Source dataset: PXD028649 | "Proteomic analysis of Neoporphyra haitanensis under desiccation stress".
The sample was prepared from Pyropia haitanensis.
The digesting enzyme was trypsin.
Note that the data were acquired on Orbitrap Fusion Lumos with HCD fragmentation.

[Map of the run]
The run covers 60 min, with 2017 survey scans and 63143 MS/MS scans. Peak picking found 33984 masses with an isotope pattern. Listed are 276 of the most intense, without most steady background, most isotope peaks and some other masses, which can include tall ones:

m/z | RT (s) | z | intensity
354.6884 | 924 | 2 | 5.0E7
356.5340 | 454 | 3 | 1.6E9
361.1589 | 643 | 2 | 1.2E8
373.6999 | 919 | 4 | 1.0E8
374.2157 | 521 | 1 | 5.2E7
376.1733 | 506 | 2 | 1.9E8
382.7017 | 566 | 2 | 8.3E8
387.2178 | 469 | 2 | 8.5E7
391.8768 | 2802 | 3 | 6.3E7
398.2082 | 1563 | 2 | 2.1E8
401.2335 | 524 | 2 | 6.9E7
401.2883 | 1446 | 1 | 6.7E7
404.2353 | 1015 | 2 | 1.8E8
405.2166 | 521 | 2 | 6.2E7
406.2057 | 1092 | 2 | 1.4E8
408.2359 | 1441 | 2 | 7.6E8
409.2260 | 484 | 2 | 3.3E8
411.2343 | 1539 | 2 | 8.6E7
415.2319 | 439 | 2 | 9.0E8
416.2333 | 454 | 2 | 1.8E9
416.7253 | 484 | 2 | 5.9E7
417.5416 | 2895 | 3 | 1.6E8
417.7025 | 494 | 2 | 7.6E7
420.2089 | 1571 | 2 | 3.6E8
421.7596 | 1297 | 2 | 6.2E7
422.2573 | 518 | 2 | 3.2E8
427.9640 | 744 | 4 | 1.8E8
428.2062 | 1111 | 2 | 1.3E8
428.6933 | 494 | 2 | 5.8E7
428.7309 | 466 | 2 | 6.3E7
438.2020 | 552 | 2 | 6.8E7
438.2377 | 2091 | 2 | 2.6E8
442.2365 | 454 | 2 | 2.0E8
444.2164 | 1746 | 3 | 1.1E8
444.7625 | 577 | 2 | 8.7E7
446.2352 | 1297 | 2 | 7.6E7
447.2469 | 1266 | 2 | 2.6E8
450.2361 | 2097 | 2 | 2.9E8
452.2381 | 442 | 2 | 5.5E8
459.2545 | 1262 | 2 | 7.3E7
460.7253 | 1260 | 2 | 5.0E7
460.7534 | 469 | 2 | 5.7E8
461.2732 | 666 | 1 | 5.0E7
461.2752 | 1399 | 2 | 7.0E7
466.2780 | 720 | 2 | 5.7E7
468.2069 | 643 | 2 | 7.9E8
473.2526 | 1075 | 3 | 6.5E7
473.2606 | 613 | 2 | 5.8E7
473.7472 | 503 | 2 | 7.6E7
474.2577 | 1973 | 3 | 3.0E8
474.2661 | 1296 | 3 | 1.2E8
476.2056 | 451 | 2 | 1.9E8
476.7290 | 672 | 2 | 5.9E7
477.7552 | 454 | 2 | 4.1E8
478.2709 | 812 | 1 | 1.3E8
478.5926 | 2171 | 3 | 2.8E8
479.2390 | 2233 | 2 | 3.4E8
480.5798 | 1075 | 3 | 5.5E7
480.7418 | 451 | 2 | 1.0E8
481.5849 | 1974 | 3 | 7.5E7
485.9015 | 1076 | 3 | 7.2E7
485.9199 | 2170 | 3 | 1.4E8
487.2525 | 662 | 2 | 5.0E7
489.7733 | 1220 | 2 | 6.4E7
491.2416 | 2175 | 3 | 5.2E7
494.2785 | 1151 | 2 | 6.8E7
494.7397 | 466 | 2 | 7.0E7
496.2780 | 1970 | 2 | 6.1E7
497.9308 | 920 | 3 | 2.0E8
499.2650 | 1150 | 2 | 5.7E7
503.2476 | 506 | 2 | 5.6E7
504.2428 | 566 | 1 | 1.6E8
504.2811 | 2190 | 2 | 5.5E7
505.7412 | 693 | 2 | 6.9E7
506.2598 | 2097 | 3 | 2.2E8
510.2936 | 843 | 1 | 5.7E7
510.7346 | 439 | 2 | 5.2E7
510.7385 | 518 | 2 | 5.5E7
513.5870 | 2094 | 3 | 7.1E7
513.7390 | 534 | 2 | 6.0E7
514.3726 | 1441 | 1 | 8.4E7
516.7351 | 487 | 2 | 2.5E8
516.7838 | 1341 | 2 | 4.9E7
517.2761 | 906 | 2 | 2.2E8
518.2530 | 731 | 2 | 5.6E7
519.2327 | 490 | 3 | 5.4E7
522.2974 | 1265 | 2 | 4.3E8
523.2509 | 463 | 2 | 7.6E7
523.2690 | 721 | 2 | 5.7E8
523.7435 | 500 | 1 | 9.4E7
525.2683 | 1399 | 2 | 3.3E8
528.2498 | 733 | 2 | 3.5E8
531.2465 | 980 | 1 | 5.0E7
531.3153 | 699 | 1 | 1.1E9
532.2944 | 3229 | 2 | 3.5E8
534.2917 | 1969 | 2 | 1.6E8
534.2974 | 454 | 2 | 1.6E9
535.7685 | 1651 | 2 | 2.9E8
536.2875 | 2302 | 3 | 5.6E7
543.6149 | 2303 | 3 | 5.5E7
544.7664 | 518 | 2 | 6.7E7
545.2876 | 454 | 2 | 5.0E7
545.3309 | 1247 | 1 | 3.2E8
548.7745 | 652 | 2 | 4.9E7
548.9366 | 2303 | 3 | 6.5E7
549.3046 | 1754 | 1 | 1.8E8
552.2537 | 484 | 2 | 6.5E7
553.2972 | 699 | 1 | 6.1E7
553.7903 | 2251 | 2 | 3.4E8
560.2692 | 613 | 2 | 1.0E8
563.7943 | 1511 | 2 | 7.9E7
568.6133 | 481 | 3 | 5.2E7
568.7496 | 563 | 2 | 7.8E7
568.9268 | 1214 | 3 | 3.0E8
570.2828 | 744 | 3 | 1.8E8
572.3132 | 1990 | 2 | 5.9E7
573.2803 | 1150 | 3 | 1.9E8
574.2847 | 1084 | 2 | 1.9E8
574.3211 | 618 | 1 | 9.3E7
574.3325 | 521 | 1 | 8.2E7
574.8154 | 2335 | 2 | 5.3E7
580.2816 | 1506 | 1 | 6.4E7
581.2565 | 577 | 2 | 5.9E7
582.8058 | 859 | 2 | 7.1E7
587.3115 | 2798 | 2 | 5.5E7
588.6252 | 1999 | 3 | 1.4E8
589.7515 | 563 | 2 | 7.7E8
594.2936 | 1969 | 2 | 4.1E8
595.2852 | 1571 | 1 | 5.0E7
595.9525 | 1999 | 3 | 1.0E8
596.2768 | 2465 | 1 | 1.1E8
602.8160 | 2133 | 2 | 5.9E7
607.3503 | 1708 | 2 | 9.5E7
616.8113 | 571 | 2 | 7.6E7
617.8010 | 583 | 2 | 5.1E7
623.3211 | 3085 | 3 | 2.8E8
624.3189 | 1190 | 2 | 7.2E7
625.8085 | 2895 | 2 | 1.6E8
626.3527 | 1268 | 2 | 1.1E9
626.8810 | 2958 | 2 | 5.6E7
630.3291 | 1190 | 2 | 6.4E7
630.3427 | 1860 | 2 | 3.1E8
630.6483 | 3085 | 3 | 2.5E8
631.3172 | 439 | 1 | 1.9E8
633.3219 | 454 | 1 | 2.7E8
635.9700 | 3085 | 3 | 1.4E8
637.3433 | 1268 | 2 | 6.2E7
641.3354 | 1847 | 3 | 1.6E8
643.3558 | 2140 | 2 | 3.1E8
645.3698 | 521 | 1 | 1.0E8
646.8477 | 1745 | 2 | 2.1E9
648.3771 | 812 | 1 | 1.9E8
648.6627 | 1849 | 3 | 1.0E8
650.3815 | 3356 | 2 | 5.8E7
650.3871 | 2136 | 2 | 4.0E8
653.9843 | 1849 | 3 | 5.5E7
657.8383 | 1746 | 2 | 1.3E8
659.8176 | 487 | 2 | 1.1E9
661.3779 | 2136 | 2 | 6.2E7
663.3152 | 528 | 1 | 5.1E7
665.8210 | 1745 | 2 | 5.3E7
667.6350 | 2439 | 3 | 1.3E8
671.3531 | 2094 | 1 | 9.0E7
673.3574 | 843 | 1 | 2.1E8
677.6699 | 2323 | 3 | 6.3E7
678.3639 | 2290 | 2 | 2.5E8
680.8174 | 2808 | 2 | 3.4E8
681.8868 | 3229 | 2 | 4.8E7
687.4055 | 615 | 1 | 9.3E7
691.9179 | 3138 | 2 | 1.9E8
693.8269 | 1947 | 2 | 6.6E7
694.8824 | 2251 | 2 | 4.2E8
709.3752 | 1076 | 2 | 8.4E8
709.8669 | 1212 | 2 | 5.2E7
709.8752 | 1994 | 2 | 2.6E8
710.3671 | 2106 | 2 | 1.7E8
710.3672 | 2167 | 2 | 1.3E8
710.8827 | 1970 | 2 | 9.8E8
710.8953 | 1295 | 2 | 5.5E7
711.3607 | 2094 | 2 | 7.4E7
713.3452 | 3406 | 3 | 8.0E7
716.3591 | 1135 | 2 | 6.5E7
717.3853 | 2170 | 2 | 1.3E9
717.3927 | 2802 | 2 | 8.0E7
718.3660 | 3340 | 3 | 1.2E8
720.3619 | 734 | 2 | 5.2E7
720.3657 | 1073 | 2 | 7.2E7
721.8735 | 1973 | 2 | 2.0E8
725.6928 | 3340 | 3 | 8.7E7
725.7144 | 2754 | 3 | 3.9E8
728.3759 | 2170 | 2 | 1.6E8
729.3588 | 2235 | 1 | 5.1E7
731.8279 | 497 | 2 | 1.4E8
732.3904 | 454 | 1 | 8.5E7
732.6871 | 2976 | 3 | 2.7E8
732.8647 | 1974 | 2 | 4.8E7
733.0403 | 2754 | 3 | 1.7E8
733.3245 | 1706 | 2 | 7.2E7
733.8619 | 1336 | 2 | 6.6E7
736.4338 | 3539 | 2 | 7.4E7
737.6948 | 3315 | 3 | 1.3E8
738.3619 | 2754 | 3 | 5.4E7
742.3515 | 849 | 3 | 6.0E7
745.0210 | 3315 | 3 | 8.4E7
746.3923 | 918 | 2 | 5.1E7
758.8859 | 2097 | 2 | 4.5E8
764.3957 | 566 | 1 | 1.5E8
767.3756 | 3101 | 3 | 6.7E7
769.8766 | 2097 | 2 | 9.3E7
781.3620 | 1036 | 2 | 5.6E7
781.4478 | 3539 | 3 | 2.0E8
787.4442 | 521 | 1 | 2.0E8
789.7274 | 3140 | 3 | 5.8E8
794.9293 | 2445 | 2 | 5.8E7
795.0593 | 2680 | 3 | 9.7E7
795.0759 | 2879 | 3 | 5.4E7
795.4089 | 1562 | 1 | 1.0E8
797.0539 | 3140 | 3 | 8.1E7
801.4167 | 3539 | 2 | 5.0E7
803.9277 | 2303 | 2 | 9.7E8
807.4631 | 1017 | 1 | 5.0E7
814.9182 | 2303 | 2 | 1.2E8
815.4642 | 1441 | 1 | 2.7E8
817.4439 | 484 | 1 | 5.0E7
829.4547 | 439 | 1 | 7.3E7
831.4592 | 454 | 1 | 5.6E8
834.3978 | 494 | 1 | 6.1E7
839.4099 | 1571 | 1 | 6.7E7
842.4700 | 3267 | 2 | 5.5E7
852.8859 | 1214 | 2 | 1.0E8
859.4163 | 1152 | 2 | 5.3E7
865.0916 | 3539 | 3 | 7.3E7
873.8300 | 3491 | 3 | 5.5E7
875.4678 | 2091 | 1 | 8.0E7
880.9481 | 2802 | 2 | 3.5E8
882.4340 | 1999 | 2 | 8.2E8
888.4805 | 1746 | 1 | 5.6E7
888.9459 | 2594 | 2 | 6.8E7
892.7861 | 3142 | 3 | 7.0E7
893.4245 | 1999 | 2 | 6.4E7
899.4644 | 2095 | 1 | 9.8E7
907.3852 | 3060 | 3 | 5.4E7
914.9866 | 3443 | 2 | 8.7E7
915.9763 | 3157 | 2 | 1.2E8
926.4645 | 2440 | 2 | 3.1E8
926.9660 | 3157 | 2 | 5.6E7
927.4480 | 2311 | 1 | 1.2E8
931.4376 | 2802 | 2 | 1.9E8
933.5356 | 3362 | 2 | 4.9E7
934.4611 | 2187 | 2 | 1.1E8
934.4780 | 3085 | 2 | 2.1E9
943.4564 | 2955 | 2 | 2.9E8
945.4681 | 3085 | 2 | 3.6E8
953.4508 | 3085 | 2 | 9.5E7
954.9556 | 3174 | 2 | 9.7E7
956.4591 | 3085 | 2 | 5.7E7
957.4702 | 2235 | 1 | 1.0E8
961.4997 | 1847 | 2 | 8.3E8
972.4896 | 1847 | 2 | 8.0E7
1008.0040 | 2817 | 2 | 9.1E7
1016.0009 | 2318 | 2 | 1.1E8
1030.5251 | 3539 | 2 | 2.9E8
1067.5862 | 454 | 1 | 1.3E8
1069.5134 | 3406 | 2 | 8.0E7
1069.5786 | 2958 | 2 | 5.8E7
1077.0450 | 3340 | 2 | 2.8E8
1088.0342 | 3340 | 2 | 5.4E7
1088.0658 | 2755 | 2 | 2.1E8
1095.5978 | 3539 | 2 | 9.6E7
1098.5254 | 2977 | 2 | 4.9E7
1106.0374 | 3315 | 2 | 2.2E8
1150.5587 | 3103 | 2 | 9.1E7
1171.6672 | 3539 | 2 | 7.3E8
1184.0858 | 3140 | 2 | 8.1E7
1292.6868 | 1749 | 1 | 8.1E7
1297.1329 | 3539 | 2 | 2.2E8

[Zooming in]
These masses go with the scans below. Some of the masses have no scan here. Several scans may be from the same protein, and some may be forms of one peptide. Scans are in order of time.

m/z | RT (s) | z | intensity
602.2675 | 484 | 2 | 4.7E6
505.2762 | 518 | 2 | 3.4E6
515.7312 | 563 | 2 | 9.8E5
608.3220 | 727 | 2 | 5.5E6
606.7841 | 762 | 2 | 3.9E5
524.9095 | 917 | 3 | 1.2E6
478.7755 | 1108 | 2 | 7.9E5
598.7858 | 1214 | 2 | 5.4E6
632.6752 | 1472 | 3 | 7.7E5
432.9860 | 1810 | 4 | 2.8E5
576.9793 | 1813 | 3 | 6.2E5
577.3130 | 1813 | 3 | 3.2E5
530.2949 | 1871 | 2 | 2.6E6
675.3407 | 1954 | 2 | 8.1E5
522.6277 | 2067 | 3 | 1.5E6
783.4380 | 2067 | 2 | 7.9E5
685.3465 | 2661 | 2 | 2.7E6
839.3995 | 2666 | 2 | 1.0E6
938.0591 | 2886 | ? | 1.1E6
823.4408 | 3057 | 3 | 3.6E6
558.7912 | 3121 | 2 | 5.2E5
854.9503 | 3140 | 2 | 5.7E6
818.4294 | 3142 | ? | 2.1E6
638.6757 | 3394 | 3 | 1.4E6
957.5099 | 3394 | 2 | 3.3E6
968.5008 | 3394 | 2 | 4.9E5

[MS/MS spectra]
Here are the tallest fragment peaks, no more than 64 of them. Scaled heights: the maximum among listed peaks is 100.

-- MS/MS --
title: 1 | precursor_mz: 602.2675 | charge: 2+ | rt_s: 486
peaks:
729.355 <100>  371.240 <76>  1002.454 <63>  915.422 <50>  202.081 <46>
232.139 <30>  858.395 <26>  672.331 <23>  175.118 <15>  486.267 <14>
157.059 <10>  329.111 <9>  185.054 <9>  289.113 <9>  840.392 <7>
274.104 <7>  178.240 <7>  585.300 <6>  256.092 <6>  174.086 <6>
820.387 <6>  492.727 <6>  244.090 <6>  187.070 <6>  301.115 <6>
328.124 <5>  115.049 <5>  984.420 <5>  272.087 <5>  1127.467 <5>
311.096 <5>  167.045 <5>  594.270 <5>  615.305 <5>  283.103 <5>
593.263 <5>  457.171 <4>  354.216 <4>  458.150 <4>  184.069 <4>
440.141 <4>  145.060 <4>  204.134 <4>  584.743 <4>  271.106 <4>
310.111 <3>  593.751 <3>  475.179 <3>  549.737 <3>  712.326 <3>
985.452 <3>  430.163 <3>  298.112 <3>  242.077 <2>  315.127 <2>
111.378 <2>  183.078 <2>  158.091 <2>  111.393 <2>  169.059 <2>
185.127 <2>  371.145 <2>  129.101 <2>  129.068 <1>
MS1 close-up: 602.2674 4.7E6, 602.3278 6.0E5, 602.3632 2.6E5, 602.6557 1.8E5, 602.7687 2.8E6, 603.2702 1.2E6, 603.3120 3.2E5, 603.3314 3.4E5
Hits: {"SNSGEGGEDPVR": "99%"}
Protein: Ferredoxin-dependent glutamate synthase (gltB, M9PRB3, Pyropia haitanensis)
Ion assignments:
| m/z | ion |
|---|---|
| 115.049 | int(GG) |
| 145.060 | int(SG) |
| 158.091 | y1-NH3+ |
| 169.059 | int(GE-H2O) |
| 174.086 | a2+ |
| 175.118 | y1+ |
| 184.069 | b2-H2O+ |
| 185.054 | b2-NH3+ |
| 187.070 | int(GE) |
| 202.081 | b2+ |
| 244.090 | int(GEG) |
| 256.092 | int(SGE-H2O) |
| 271.106 | b3-H2O+ |
| 272.087 | b3-NH3+ |
| 274.104 | int(SGE) |
| 289.113 | b3+ |
| 301.115 | int(GEGG) |
| 328.124 | b4-H2O+ |
| 329.111 | b4-NH3+ |
| 354.216 | y3-NH3+ |
| 371.240 | y3+ |
| 457.171 | b5-H2O+ |
| 458.150 | b5-NH3+ |
| 475.179 | b5+ |
| 486.267 | y4+ |
| 492.727 | y10-H2O++ |
| 549.737 | y11-H2O++ |
| 593.263 | prec-H2O++ |
| 593.751 | prec-NH3++ |
| 615.305 | y5+ |
| 672.331 | y6+ |
| 712.326 | y7-NH3+ |
| 729.355 | y7+ |
| 840.392 | y8-H2O+ |
| 858.395 | y8+ |
| 915.422 | y9+ |
| 984.420 | y10-H2O+ |
| 1002.454 | y10+ |

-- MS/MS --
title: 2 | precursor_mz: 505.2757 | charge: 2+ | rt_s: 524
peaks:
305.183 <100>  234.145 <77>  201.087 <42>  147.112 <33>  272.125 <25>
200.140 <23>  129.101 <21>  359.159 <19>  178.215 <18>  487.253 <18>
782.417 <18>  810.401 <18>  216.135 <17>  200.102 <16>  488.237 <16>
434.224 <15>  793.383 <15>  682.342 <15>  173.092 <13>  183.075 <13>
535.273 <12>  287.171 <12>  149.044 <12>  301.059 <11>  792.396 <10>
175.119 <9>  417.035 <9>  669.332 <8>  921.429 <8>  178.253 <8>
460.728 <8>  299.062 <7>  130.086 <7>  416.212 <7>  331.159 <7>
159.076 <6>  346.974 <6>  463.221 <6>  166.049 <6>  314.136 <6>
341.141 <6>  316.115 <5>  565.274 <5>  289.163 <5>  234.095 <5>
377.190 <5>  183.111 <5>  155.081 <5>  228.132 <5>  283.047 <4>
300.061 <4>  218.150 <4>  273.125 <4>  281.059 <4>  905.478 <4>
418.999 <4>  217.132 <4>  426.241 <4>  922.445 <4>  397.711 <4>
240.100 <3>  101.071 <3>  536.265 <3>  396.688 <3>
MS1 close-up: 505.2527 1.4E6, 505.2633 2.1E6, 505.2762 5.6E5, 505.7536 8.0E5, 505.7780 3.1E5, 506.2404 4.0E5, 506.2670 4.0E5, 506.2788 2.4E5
Hits: {"NLIENHAAK": "90%"}
Protein: Ferredoxin-dependent glutamate synthase (gltB, M9PRB3, Pyropia haitanensis)
Ion assignments:
| m/z | ion |
|---|---|
| 129.101 | y1-H2O+ |
| 130.086 | y1-NH3+ |
| 147.112 | y1+ |
| 200.140 | a2+ |
| 218.150 | y2+ |
| 228.132 | b2+ |
| 426.241 | y4+ |
| 669.332 | y6+ |
| 782.417 | y7+ |
| 792.396 | b7+ |
Likely co-fragmented peptide: AQQFTESAK [z=2] - b2+ 200.102, y3+ 305.183, y4+ 434.224, y5+ 535.273, y6+ 682.342, y7+ 810.401

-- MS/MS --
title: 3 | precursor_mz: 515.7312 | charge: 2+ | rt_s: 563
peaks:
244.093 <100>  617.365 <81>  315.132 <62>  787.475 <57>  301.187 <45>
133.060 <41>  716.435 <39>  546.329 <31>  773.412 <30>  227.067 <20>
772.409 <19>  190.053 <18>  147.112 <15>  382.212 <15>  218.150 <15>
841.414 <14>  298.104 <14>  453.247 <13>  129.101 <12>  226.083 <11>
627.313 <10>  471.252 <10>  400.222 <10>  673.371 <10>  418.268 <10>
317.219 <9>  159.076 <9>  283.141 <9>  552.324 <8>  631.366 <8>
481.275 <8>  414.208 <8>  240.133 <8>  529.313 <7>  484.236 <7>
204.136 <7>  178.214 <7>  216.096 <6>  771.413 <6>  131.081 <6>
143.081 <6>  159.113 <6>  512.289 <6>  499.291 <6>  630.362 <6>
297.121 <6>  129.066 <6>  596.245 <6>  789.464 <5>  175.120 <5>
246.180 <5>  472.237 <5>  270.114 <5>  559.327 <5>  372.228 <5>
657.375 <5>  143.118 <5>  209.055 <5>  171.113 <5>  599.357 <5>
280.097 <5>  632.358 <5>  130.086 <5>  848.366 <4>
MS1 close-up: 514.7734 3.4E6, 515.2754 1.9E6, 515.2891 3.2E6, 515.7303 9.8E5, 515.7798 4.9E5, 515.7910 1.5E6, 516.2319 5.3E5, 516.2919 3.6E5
Hits: {"(ac)-M(ox)DVDHEVK": "90%"}
Protein: Uncharacterized protein (I4F81_000011, A0ACC3BI03, Pyropia yezoensis)
Ion assignments:
| m/z | ion |
|---|---|
| 129.101 | y1-H2O+ |
| 130.086 | y1-NH3+ |
| 147.112 | y1+ |
| 190.053 | b1+ |
| 246.180 | y2+ |
| 512.289 | y4+ |
| 627.313 | y5+ |
| 841.414 | y7+ |

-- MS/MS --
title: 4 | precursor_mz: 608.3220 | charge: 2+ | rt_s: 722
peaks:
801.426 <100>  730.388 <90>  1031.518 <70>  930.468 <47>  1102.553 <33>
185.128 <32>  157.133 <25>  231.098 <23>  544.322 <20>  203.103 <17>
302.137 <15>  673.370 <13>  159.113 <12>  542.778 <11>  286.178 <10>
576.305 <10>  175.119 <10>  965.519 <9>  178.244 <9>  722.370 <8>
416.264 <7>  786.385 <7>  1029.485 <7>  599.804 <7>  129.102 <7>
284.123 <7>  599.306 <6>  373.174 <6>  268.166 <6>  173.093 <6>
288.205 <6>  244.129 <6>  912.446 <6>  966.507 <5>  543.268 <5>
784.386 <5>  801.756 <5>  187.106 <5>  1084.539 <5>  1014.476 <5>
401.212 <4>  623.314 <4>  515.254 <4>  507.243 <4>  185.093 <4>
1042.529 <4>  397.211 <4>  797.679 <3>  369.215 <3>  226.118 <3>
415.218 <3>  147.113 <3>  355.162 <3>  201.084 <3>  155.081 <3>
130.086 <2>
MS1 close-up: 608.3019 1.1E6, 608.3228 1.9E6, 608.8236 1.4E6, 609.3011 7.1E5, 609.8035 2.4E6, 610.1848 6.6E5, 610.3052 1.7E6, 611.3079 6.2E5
Hits: {"IATEAGEQQLR": "99%"}
Protein: Ferredoxin-dependent glutamate synthase (gltB, M9PRB3, Pyropia haitanensis)
Ion assignments:
| m/z | ion |
|---|---|
| 155.081 | int(AT-H2O) |
| 157.133 | a2+ |
| 173.093 | int(AT) |
| 175.119 | y1+ |
| 185.128 | b2+ |
| 203.103 | int(TE-CO) |
| 231.098 | int(TE) |
| 268.166 | b3-H2O+ |
| 284.123 | int(ATE-H2O) |
| 286.178 | b3+ |
| 288.205 | y2+ |
| 302.137 | int(ATE) |
| 373.174 | int(ATEA) |
| 397.211 | b4-H2O+ |
| 401.212 | y7++ |
| 415.218 | b4+ |
| 416.264 | y3+ |
| 542.778 | y10-H2O++ |
| 544.322 | y4+ |
| 599.804 | prec-NH3++ |
| 673.370 | y5+ |
| 730.388 | y6+ |
| 801.426 | y7+ |
| 912.446 | y8-H2O+ |
| 930.468 | y8+ |
| 1014.476 | y9-NH3+ |
| 1031.518 | y9+ |
| 1084.539 | y10-H2O+ |
| 1102.553 | y10+ |

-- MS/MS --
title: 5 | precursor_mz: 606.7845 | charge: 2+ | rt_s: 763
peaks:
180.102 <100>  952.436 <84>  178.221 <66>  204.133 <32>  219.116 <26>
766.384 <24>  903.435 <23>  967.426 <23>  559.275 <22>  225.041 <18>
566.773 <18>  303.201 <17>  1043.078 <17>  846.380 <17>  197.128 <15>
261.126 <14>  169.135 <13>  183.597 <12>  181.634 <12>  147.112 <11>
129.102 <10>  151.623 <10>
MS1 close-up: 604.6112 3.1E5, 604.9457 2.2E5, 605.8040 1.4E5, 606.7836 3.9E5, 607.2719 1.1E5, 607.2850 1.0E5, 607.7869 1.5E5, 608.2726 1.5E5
Hits: {"LM(ox)GEANDYVGK": "99%"}
Protein: Ferredoxin-dependent glutamate synthase (gltB, M9PRB3, Pyropia haitanensis)
Ion assignments:
| m/z | ion |
|---|---|
| 129.102 | y1-H2O+ |
| 147.112 | y1+ |
| 197.128 | b2-CH4SO+ |
| 204.133 | y2+ |
| 261.126 | b2+ |
| 303.201 | y3+ |
| 952.436 | y9+ |

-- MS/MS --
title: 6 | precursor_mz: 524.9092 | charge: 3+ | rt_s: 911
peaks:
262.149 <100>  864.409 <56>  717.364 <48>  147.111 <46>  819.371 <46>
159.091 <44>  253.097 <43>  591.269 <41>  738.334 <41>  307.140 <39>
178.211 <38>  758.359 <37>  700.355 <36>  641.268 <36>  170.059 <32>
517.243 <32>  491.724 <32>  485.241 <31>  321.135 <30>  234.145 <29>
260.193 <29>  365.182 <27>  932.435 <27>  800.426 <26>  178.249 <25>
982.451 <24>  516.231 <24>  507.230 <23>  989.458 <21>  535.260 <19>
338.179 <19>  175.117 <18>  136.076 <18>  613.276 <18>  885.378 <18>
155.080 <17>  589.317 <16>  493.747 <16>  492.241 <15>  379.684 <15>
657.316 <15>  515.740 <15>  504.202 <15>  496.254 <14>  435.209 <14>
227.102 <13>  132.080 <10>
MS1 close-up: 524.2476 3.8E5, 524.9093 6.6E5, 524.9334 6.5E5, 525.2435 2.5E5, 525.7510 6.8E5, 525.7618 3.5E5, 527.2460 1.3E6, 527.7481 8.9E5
Hits: {"PGGEYHINNPEMSK": "99%"}
Protein: Ferredoxin-dependent glutamate synthase (gltB, M9PRB3, Pyropia haitanensis)
Ion assignments:
| m/z | ion |
|---|---|
| 136.076 | imm Y |
| 147.111 | y1+ |
| 155.080 | b2+ |
| 234.145 | y2+ |
| 321.135 | b6++ |
| 365.182 | y3+ |
| 491.724 | b9++ |
| 504.202 | b5+ |
| 535.260 | y9++ |
| 613.276 | a6+ |
| 641.268 | b6+ |
| 738.334 | y13++ |
| 819.371 | y7+ |
| 932.435 | y8+ |
| 982.451 | b9+ |

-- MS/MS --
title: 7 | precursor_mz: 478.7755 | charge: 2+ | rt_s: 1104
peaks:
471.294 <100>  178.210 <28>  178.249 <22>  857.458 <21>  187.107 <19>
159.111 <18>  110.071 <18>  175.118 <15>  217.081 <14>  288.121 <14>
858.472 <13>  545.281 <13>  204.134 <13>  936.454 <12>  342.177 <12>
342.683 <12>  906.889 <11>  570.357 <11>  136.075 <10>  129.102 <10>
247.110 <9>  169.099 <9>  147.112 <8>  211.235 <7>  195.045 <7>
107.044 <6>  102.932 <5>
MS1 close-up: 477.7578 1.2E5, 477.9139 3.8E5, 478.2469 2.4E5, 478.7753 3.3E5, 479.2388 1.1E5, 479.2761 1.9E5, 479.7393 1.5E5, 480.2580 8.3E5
Hits: {"VSEAVPGIGK": "99%"}
Protein: Uncharacterized protein (I4F81_001679, A0ACC3BMA6, Pyropia yezoensis)
Ion assignments:
| m/z | ion |
|---|---|
| 129.102 | y1-H2O+ |
| 147.112 | y1+ |
| 159.111 | a2+ |
| 169.099 | b2-H2O+ |
| 187.107 | b2+ |
| 204.134 | y2+ |
| 217.081 | int(SE) |
| 471.294 | y5+ |
| 570.357 | y6+ |
| 857.458 | y9+ |

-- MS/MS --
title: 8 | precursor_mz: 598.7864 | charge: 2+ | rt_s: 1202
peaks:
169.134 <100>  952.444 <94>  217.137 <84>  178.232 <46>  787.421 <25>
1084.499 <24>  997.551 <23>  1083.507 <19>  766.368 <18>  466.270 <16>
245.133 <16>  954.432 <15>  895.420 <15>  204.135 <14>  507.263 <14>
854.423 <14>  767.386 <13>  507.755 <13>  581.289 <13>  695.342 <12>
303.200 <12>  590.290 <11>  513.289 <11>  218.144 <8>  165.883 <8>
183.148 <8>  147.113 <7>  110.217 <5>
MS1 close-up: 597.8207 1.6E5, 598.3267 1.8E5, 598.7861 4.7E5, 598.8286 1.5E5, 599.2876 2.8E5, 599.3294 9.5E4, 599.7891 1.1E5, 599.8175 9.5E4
Compared with scan 5, the neutral mass is about 16.00 Da lighter. Recurring here: that scan's y1+, y2+, y3+ and y9+. Shifted by that mass: that scan's b2+ to 245.133.
Hits: {"LMGEANDYVGK": "99%"}
Protein: Ferredoxin-dependent glutamate synthase (gltB, M9PRB3, Pyropia haitanensis)
Ion assignments:
| m/z | ion |
|---|---|
| 147.113 | y1+ |
| 204.135 | y2+ |
| 217.137 | a2+ |
| 245.133 | b2+ |
| 303.200 | y3+ |
| 466.270 | y4+ |
| 581.289 | y5+ |
| 695.342 | y6+ |
| 766.368 | y7+ |
| 895.420 | y8+ |
| 952.444 | y9+ |

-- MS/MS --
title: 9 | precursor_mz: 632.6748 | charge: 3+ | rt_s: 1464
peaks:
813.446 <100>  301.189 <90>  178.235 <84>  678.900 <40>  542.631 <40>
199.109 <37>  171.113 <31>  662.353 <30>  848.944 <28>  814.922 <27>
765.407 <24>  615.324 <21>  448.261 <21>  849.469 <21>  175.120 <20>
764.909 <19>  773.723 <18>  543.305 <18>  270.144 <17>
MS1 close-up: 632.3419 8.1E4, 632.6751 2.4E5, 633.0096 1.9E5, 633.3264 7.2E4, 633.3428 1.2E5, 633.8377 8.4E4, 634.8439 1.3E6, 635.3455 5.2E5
Hits: {"TPAPGDQRPTIVPTGPYK as its M+1 isotope": "60%"}
Protein: Uncharacterized protein (I4F81_001592, A0ACC3BN27, Pyropia yezoensis), if the peptide is right
Ion assignments:
| m/z | ion |
|---|---|
| 171.113 | a2+ |
| 199.109 | b2+ |
| 270.144 | b3+ |
| 542.631 | y15+++ |
| 662.353 | y6+ |
| 764.909 | y14++ |
| 765.407 | y14++ isotope |
| 813.446 | y15++ |
| 848.944 | y16++ |

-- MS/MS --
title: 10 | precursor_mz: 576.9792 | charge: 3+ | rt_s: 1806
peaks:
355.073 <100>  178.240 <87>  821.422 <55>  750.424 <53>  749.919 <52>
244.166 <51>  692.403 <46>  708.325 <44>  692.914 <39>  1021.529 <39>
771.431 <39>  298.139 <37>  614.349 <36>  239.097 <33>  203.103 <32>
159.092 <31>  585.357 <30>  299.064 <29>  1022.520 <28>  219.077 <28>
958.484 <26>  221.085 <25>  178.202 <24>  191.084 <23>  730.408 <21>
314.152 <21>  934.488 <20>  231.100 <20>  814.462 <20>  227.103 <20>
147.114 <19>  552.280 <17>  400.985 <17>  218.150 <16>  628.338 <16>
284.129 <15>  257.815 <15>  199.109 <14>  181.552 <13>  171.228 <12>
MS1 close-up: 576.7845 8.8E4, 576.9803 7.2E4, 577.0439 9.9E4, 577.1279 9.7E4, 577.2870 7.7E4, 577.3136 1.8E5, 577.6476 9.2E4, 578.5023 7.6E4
Hits: {"TEDVRPIFWANRPK": "85%"}
Protein: Uncharacterized protein (I4F81_001019, A0ACC3BL36, Pyropia yezoensis)
Ion assignments:
| m/z | ion |
|---|---|
| 147.114 | y1+ |
| 159.092 | imm W |
| 203.103 | a2+ |
| 231.100 | b2+ |
| 244.166 | y2+ |
| 585.357 | y5+ |
| 692.403 | y11++ |
| 749.919 | y12++ |
| 750.424 | y12++ isotope |
| 771.431 | y6+ |
| 958.484 | b8+ |

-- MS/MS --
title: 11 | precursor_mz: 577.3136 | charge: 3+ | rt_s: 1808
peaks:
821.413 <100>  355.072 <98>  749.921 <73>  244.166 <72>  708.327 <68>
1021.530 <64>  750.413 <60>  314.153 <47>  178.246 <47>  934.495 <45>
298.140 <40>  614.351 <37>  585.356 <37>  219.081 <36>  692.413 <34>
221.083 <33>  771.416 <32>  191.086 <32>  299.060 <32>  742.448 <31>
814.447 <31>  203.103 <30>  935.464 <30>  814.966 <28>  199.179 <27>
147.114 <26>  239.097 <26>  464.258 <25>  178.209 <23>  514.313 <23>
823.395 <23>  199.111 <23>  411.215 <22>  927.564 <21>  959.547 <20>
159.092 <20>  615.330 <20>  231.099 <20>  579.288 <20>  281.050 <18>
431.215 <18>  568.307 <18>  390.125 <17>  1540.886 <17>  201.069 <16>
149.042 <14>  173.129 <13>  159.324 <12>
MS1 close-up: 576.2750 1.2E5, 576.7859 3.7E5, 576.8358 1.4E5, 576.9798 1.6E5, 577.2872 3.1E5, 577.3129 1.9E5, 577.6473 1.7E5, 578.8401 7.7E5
Hits: {"TEDVRPIFWANRPK as its M+1 isotope": "99%"}
Protein: Uncharacterized protein (I4F81_001019, A0ACC3BL36, Pyropia yezoensis)
Ion assignments:
| m/z | ion |
|---|---|
| 147.114 | y1+ |
| 159.092 | imm W |
| 203.103 | a2+ |
| 231.099 | b2+ |
| 244.166 | y2+ |
| 514.313 | y4+ |
| 585.356 | y5+ |
| 615.330 | int(PIFWA) |
| 692.413 | y11++ |
| 749.921 | y12++ |
| 814.447 | y13++ |

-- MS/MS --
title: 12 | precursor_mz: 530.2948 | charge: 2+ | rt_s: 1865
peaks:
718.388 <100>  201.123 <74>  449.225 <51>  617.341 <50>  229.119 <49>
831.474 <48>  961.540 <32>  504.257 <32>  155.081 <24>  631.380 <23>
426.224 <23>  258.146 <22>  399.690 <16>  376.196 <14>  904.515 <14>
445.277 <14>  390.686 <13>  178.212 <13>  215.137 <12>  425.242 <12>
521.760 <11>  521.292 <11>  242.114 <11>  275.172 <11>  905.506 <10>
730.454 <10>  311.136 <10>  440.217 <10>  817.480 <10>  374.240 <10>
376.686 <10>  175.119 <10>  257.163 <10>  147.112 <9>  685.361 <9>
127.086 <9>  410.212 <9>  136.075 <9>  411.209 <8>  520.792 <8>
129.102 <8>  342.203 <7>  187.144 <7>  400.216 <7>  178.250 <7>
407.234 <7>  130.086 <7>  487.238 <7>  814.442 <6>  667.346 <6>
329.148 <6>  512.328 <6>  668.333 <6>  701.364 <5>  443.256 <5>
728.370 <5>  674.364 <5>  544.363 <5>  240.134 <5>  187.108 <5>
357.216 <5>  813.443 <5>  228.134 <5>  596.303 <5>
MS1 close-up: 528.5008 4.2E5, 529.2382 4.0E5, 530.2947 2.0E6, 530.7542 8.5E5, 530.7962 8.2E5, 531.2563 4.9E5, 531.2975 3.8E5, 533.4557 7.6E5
Hits: {"DLLTLQSNR": "99%"}
Protein: Ferredoxin-dependent glutamate synthase (gltB, M9PRB3, Pyropia haitanensis)
Ion assignments:
| m/z | ion |
|---|---|
| 175.119 | y1+ |
| 201.123 | a2+ |
| 229.119 | b2+ |
| 342.203 | b3+ |
| 376.196 | y3+ |
| 407.234 | y7-H2O++ |
| 425.242 | b4-H2O+ |
| 443.256 | b4+ |
| 487.238 | y4-NH3+ |
| 504.257 | y4+ |
| 521.292 | prec-H2O++ |
| 617.341 | y5+ |
| 701.364 | y6-NH3+ |
| 718.388 | y6+ |
| 814.442 | y7-NH3+ |
| 831.474 | y7+ |

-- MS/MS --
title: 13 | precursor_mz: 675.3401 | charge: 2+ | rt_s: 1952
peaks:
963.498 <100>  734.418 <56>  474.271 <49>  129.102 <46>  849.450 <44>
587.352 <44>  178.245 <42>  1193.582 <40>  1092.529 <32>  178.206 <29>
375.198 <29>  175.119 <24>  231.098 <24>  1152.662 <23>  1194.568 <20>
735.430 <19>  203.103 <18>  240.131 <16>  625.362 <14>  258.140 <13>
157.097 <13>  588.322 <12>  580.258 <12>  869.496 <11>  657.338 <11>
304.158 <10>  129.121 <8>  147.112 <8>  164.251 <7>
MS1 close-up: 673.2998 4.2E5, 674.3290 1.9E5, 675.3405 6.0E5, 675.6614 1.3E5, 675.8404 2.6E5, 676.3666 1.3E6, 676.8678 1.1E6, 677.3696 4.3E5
Hits: {"GVTENDFIVAER": "99%"}
Protein: Uncharacterized protein (I4F81_010775, A0ACC3CDL6, Pyropia yezoensis)
Ion assignments:
| m/z | ion |
|---|---|
| 129.102 | a2+ |
| 157.097 | b2+ |
| 175.119 | y1+ |
| 203.103 | int(TE-CO) |
| 231.098 | int(TE) |
| 240.131 | b3-H2O+ |
| 258.140 | b3+ |
| 304.158 | y2+ |
| 375.198 | y3+ |
| 474.271 | y4+ |
| 587.352 | y5+ |
| 734.418 | y6+ |
| 849.450 | y7+ |
| 963.498 | y8+ |
| 1092.529 | y9+ |
| 1193.582 | y10+ |

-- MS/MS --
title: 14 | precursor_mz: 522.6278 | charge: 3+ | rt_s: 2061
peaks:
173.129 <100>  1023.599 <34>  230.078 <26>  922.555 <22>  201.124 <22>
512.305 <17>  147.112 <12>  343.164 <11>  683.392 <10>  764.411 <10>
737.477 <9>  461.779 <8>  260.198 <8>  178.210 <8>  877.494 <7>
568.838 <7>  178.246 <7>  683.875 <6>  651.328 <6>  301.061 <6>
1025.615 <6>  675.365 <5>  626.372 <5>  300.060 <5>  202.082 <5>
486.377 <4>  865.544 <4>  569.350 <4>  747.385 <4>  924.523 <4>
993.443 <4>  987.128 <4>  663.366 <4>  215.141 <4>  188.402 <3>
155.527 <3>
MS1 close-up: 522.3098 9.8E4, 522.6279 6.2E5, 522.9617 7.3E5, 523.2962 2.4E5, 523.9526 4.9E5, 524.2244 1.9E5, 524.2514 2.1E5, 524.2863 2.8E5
Hits: {"SLNDITGQNHLLIK": "99%"}
Protein: Ferredoxin-dependent glutamate synthase (gltB, M9PRB3, Pyropia haitanensis)
Ion assignments:
| m/z | ion |
|---|---|
| 147.112 | y1+ |
| 173.129 | a2+ |
| 201.124 | b2+ |
| 202.082 | int(ND-CO) |
| 215.141 | int(IT) |
| 230.078 | int(ND) |
| 260.198 | y2+ |
| 343.164 | int(LND) |
| 461.779 | y8++ |
| 512.305 | y9++ |
| 568.838 | y10++ |
| 737.477 | y6+ |
| 922.555 | y8+ |
| 1023.599 | y9+ |

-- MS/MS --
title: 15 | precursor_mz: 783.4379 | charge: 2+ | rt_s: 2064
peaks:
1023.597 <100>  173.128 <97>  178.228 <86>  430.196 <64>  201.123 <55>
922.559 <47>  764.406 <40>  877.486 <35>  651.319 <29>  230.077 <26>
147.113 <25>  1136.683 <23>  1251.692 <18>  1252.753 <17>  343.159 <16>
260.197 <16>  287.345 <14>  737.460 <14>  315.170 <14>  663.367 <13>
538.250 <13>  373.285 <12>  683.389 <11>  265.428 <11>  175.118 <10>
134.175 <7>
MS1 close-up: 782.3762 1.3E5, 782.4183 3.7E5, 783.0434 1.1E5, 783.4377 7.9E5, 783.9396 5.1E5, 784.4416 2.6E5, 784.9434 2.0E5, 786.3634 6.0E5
Same neutral mass as scan 14, in a different charge state and at about the same time. Shared peaks include scan 14's b2+, y1+, y2+, y6+, y8+ and y9+.
Hits: {"SLNDITGQNHLLIK": "99%"}
Protein: Ferredoxin-dependent glutamate synthase (gltB, M9PRB3, Pyropia haitanensis)
Ion assignments:
| m/z | ion |
|---|---|
| 147.113 | y1+ |
| 173.128 | a2+ |
| 201.123 | b2+ |
| 230.077 | int(ND) |
| 260.197 | y2+ |
| 315.170 | b3+ |
| 343.159 | int(LND) |
| 373.285 | y3+ |
| 430.196 | b4+ |
| 683.389 | y12++ |
| 737.460 | y6+ |
| 922.559 | y8+ |
| 1023.597 | y9+ |
| 1136.683 | y10+ |
| 1251.692 | y11+ |

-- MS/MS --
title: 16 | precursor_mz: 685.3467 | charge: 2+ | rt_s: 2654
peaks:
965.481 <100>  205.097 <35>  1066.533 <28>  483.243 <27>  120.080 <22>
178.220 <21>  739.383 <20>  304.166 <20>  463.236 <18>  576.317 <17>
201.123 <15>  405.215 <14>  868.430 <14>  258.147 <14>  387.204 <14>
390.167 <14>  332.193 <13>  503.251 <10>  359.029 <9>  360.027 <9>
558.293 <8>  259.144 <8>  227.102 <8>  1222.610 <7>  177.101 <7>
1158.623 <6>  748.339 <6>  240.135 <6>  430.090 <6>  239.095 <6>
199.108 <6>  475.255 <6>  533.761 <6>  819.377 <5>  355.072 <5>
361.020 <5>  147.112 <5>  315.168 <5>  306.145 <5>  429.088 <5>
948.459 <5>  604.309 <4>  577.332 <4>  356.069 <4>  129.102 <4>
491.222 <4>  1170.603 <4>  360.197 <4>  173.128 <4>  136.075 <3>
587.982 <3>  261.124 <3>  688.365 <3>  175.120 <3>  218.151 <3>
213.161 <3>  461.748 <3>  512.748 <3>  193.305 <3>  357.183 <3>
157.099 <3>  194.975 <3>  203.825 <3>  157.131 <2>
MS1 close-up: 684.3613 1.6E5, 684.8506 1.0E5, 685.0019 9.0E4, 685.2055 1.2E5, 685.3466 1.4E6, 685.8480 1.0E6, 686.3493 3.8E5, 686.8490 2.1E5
Hits: {"FGVTPEYLMNAK": "99%"}
Protein: Ferredoxin-dependent glutamate synthase (gltB, M9PRB3, Pyropia haitanensis)
Ion assignments:
| m/z | ion |
|---|---|
| 120.080 | imm F |
| 129.102 | y1-H2O+ |
| 136.075 | imm Y |
| 147.112 | y1+ |
| 157.099 | int(GV) |
| 177.101 | a2+ |
| 199.108 | int(TP) |
| 201.123 | y2-NH3+ |
| 205.097 | b2+ |
| 218.151 | y2+ |
| 227.102 | int(PE) |
| 240.135 | int(GVT-H2O) |
| 258.147 | int(GVT) |
| 304.166 | b3+ |
| 315.168 | y3-NH3+ |
| 332.193 | y3+ |
| 387.204 | b4-H2O+ |
| 390.167 | int(PEY) |
| 405.215 | b4+ |
| 463.236 | y4+ |
| 483.243 | y8++ |
| 503.251 | int(PEYL) |
| 533.761 | y9++ |
| 576.317 | y5+ |
| 739.383 | y6+ |
| 748.339 | int(PEYLMN) |
| 868.430 | y7+ |
| 948.459 | y8-NH3+ |
| 965.481 | y8+ |
| 1066.533 | y9+ |
| 1222.610 | y11+ |

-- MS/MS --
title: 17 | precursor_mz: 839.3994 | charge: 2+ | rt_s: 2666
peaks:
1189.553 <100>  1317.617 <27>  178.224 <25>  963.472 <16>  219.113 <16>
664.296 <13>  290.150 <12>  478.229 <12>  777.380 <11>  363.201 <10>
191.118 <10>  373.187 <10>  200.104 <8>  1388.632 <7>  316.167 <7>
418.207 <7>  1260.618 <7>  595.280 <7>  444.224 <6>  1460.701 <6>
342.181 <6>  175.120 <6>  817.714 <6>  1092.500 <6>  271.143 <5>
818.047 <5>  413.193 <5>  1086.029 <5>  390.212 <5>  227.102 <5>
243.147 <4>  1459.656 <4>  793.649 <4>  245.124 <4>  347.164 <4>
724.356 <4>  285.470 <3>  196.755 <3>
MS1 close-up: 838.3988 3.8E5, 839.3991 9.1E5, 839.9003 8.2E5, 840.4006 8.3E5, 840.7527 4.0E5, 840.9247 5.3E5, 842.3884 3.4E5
Hits: {"AFAAGAPEWLADDTSR": "99%"}
Protein: Uncharacterized protein (I4F81_001679, A0ACC3BMA6, Pyropia yezoensis)
Ion assignments:
| m/z | ion |
|---|---|
| 175.120 | y1+ |
| 191.118 | a2+ |
| 200.104 | int(AAG) |
| 219.113 | b2+ |
| 227.102 | int(PE) |
| 245.124 | y2-NH3+ |
| 271.143 | int(AAGA) |
| 290.150 | b3+ |
| 363.201 | y3+ |
| 390.212 | a5+ |
| 418.207 | b5+ |
| 478.229 | y4+ |
| 595.280 | y10++ |
| 664.296 | y6+ |
| 777.380 | y7+ |
| 1092.500 | y9+ |
| 1189.553 | y10+ |
| 1317.617 | y12+ |
| 1388.632 | y13+ |
| 1459.656 | y14+ |

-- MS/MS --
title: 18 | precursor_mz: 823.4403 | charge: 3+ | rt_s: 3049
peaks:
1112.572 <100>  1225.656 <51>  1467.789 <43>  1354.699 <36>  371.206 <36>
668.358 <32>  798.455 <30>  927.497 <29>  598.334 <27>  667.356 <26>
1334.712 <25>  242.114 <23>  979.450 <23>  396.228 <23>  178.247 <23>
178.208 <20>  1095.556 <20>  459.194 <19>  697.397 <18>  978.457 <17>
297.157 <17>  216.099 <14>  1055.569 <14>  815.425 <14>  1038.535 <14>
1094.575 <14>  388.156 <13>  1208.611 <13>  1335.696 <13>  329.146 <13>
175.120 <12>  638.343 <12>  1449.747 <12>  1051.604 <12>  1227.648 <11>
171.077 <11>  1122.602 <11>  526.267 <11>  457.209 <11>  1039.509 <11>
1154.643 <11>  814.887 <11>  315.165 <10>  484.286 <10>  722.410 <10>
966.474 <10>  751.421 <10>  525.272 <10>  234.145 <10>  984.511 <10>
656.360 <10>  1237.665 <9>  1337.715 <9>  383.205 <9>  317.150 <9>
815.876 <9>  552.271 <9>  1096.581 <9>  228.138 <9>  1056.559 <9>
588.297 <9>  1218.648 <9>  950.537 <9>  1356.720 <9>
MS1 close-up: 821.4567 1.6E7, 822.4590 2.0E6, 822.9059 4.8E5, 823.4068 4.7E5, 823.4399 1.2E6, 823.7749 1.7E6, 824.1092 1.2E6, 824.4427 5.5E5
Hits: {"GTTSQIGGLSVLELGQETVNIHSK": "99%"}
Protein: Ferredoxin-dependent glutamate synthase (gltB, M9PRB3, Pyropia haitanensis)
Ion assignments:
| m/z | ion |
|---|---|
| 216.099 | int(SQ) |
| 234.145 | y2+ |
| 242.114 | b3-H2O+ |
| 297.157 | int(TVN-H2O) |
| 315.165 | int(TVN) |
| 329.146 | b4-H2O+ |
| 371.206 | y3+ |
| 457.209 | b5-H2O+ |
| 484.286 | y4+ |
| 588.297 | b6+ |
| 598.334 | y5+ |
| 697.397 | y6+ |
| 798.455 | y7+ |
| 815.425 | b9+ |
| 927.497 | y8+ |
| 984.511 | b11-NH3+ |
| 1038.535 | y9-NH3+ |
| 1055.569 | y9+ |
| 1094.575 | y10-H2O+ |
| 1095.556 | y10-NH3+ |
| 1096.581 | b12-H2O+ |
| 1112.572 | y10+ |
| 1208.611 | y11-NH3+ |
| 1225.656 | y11+ |
| 1354.699 | y12+ |
| 1356.720 | b14+ |
| 1449.747 | y13-H2O+ |
| 1467.789 | y13+ |

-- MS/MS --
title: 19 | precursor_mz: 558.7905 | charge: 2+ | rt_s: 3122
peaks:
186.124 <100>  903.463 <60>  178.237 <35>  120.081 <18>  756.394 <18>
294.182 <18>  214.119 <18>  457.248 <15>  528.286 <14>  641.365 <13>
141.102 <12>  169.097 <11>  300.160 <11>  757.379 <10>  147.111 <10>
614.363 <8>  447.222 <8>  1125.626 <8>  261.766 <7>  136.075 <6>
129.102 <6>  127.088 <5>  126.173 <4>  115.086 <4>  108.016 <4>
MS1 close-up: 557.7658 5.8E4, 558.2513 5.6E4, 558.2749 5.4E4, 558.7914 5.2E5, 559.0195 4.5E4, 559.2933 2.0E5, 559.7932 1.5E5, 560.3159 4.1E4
Hits: {"NVFDIAYFK": "99%"}
Protein: Uncharacterized protein (I4F81_001592, A0ACC3BN27, Pyropia yezoensis)
Ion assignments:
| m/z | ion |
|---|---|
| 120.081 | imm F |
| 129.102 | y1-H2O+ |
| 136.075 | imm Y |
| 147.111 | y1+ |
| 186.124 | a2+ |
| 214.119 | b2+ |
| 294.182 | y2+ |
| 447.222 | int(FDIA) |
| 457.248 | y3+ |
| 528.286 | y4+ |
| 641.365 | y5+ |
| 756.394 | y6+ |
| 903.463 | y7+ |

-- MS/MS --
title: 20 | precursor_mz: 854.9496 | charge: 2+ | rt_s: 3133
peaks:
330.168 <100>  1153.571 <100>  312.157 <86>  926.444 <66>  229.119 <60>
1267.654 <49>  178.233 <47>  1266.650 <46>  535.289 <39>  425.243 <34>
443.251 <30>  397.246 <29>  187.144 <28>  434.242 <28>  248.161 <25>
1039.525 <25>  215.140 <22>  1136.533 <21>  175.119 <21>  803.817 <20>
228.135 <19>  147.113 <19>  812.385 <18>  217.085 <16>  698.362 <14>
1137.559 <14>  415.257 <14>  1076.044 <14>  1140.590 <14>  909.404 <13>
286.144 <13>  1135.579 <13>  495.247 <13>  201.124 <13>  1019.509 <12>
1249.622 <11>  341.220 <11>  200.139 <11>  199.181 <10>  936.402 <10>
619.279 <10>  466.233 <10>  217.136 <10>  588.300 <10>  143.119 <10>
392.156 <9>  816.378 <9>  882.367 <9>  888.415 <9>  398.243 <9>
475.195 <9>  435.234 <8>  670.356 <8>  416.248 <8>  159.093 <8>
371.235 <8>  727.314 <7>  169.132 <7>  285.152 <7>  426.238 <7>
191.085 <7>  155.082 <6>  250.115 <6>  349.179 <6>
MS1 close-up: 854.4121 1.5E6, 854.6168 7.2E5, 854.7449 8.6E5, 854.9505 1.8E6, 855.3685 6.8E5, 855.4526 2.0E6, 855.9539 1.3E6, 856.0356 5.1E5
Hits: {"LDTLININNYTWTK": "99%"}
Protein: Ferredoxin-dependent glutamate synthase (gltB, M9PRB3, Pyropia haitanensis)
Ion assignments:
| m/z | ion |
|---|---|
| 147.113 | y1+ |
| 159.093 | imm W |
| 187.144 | int(TL-CO) |
| 200.139 | int(IN-CO) |
| 201.124 | a2+ |
| 215.140 | int(TL) |
| 228.135 | int(IN) |
| 229.119 | b2+ |
| 248.161 | y2+ |
| 312.157 | b3-H2O+ |
| 330.168 | b3+ |
| 341.220 | int(LIN) |
| 392.156 | int(NNY) |
| 415.257 | a4+ |
| 425.243 | b4-H2O+ |
| 434.242 | y3+ |
| 443.251 | b4+ |
| 535.289 | y4+ |
| 926.444 | y7+ |
| 1039.525 | y8+ |
| 1136.533 | y9-NH3+ |
| 1153.571 | y9+ |
| 1249.622 | y10-NH3+ |
| 1266.650 | y10+ |
| 1267.654 | y10+ isotope |

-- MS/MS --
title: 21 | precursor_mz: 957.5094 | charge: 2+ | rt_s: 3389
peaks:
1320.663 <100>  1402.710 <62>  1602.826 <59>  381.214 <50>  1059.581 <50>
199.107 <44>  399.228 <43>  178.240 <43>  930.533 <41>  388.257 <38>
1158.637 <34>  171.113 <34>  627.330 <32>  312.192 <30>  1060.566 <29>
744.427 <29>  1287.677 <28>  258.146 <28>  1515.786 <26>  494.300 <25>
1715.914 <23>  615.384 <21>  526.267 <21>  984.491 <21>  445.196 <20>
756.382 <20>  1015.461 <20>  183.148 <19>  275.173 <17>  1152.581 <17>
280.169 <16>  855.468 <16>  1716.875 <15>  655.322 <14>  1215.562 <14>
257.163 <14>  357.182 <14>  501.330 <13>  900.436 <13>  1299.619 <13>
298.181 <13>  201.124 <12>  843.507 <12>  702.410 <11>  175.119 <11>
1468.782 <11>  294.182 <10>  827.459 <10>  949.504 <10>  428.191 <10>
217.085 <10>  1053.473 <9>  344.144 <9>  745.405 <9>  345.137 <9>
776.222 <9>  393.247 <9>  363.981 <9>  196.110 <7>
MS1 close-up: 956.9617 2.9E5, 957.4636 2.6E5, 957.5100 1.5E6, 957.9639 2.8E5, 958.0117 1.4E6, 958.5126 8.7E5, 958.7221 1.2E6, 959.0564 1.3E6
Hits: {"TPISIDEVESVENILQK": "99%"}
Protein: Ferredoxin-dependent glutamate synthase (gltB, M9PRB3, Pyropia haitanensis)
Ion assignments:
| m/z | ion |
|---|---|
| 171.113 | a2+ |
| 199.107 | b2+ |
| 201.124 | int(IS) |
| 257.163 | y2-H2O+ |
| 258.146 | y2-NH3+ |
| 275.173 | y2+ |
| 294.182 | b3-H2O+ |
| 312.192 | b3+ |
| 344.144 | int(DEV) |
| 381.214 | b4-H2O+ |
| 388.257 | y3+ |
| 399.228 | b4+ |
| 445.196 | int(SIDE) |
| 494.300 | b5-H2O+ |
| 501.330 | y4+ |
| 615.384 | y5+ |
| 627.330 | b6+ |
| 744.427 | y6+ |
| 756.382 | b7+ |
| 843.507 | y7+ |
| 930.533 | y8+ |
| 984.491 | b9+ |
| 1059.581 | y9+ |
| 1152.581 | b11-H2O+ |
| 1158.637 | y10+ |
| 1287.677 | y11+ |
| 1299.619 | b12+ |
| 1402.710 | y12+ |
| 1515.786 | y13+ |
| 1602.826 | y14+ |
| 1715.914 | y15+ |

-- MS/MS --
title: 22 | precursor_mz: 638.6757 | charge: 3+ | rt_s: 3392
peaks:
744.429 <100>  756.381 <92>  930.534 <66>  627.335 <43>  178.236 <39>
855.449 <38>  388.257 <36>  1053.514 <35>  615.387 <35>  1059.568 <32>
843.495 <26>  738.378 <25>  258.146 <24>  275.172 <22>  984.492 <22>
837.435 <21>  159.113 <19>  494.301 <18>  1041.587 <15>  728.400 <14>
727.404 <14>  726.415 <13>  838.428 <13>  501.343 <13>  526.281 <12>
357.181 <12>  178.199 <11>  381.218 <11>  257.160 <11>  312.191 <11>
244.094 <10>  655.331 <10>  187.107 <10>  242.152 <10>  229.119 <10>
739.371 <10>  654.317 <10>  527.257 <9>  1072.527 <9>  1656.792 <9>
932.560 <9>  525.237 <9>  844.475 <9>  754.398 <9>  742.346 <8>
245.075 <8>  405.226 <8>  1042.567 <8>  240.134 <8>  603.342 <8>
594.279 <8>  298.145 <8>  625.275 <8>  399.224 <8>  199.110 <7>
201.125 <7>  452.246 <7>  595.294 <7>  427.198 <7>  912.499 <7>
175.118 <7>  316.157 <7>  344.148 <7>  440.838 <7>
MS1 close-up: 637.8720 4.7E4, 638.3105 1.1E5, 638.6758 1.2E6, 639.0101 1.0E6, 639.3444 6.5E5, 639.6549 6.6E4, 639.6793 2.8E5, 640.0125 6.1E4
The same neutral mass as scan 21, in a different charge state and at about the same time. The peaks in common include scan 21's y2+, y3+, y4+, y5+, y6+, y7+, y8+ and y9+.
Hits: {"TPISIDEVESVENILQK": "99%"}
Protein: Ferredoxin-dependent glutamate synthase (gltB, M9PRB3, Pyropia haitanensis)
Ion assignments:
| m/z | ion |
|---|---|
| 159.113 | int(SV-CO) |
| 187.107 | int(SV) |
| 199.110 | b2+ |
| 201.125 | int(IS) |
| 229.119 | int(ID) |
| 242.152 | int(LQ) |
| 244.094 | int(EN) |
| 257.160 | y2-H2O+ |
| 258.146 | y2-NH3+ |
| 275.172 | y2+ |
| 312.191 | b3+ |
| 344.148 | int(DEV) |
| 357.181 | int(ENI) |
| 381.218 | b4-H2O+ |
| 388.257 | y3+ |
| 399.224 | b4+ |
| 494.301 | b5-H2O+ |
| 501.343 | y4+ |
| 615.387 | y5+ |
| 627.335 | b6+ |
| 655.331 | int(PISIDE) |
| 726.415 | y6-H2O+ |
| 727.404 | y6-NH3+ |
| 738.378 | b7-H2O+ |
| 744.429 | y6+ |
| 756.381 | b7+ |
| 837.435 | b8-H2O+ |
| 843.495 | y7+ |
| 855.449 | b8+ |
| 930.534 | y8+ |
| 984.492 | b9+ |
| 1053.514 | b10-H2O+ |
| 1059.568 | y9+ |

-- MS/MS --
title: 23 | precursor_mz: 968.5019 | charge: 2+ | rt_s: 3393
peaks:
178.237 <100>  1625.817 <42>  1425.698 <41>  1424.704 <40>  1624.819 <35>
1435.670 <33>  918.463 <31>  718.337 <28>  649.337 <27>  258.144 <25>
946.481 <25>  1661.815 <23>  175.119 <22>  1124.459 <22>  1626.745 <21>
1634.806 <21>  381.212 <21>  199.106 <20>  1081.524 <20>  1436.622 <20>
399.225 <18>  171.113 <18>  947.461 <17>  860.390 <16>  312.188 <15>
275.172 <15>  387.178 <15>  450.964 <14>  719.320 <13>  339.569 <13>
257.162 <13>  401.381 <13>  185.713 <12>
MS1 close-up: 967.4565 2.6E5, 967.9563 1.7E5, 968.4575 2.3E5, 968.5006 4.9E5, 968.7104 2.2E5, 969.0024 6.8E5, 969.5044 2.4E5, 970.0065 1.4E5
Hits: {"TPISIDEVESVENILQK + a sodium ion in place of a proton (+21.982 Da) (site open)": "40%"}
Protein: Ferredoxin-dependent glutamate synthase (gltB, M9PRB3, Pyropia haitanensis), if the peptide is right
Ion assignments:
| m/z | ion |
|---|---|
| 171.113 | a2+ |
| 199.106 | b2+ |
| 257.162 | y2-H2O+ |
| 258.144 | y2-NH3+ |
| 275.172 | y2+ |
| 312.188 | b3+ |
| 381.212 | b4-H2O+ |
| 399.225 | b4+ |
| 1424.704 | y12+ |
| 1425.698 | y12+ isotope |
| 1435.670 | b13+ |
| 1624.819 | y14+ |
| 1625.817 | y14+ isotope |
| 1661.815 | b15+ |

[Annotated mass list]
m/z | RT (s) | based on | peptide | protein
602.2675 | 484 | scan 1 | SNSGEGGEDPVR | gltB
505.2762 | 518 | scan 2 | NLIENHAAK | gltB
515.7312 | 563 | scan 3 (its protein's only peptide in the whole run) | (ac)-M(ox)DVDHEVK | Uncharacterized protein (A0ACC3BI03) (rests on one peptide)
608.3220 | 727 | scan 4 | IATEAGEQQLR | gltB
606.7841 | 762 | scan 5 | LM(ox)GEANDYVGK | gltB
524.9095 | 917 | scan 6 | PGGEYHINNPEMSK | gltB
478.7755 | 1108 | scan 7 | VSEAVPGIGK | Uncharacterized protein (A0ACC3BMA6)
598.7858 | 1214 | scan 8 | LMGEANDYVGK | gltB
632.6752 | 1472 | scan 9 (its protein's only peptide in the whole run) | TPAPGDQRPTIVPTGPYK as its M+1 isotope (uncertain) | Uncharacterized protein (A0ACC3BN27), if the peptide is right (rests on one peptide)
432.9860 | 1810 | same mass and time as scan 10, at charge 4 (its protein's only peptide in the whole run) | TEDVRPIFWANRPK | Uncharacterized protein (A0ACC3BL36) (rests on one peptide)
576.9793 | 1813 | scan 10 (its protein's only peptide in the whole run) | TEDVRPIFWANRPK | Uncharacterized protein (A0ACC3BL36) (rests on one peptide)
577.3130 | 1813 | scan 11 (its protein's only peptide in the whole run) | TEDVRPIFWANRPK as its M+1 isotope | Uncharacterized protein (A0ACC3BL36) (rests on one peptide)
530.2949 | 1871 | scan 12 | DLLTLQSNR | gltB
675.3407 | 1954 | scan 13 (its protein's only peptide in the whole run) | GVTENDFIVAER | Uncharacterized protein (A0ACC3CDL6) (rests on one peptide)
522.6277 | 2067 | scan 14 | SLNDITGQNHLLIK | gltB
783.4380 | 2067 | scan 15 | SLNDITGQNHLLIK | gltB
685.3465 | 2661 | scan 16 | FGVTPEYLMNAK | gltB
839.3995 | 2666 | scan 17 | AFAAGAPEWLADDTSR | Uncharacterized protein (A0ACC3BMA6)
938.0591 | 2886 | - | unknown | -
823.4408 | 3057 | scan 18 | GTTSQIGGLSVLELGQETVNIHSK | gltB
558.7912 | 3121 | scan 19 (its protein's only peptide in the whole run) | NVFDIAYFK | Uncharacterized protein (A0ACC3BN27) (rests on one peptide)
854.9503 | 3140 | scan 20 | LDTLININNYTWTK | gltB
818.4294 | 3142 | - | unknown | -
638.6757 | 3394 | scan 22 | TPISIDEVESVENILQK | gltB
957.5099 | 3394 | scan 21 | TPISIDEVESVENILQK | gltB
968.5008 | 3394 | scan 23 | TPISIDEVESVENILQK plus a sodium ion in place of a proton (+21.982 Da), site not determined (only a guess) | gltB, if the peptide is right

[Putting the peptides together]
- Scans 1, 2, 4, 5, 6, 8, 12, 14, 15, 16, 18, 20, 21 and 22: 11 peptides of Ferredoxin-dependent glutamate synthase (gltB, M9PRB3, Pyropia haitanensis). These scans cover residues 780-803, 823-836, 867-892, 922-933, 973-984, 1215-1228, 1242-1255, 1344-1354 and 1471-1490 of its 1536 residues. Scan 23 may belong here too.
- Scans 7 and 17: 2 peptides of Uncharacterized protein (I4F81_001679, A0ACC3BMA6, Pyropia yezoensis). These scans cover residues 109-124 and 175-184 of its 545 residues.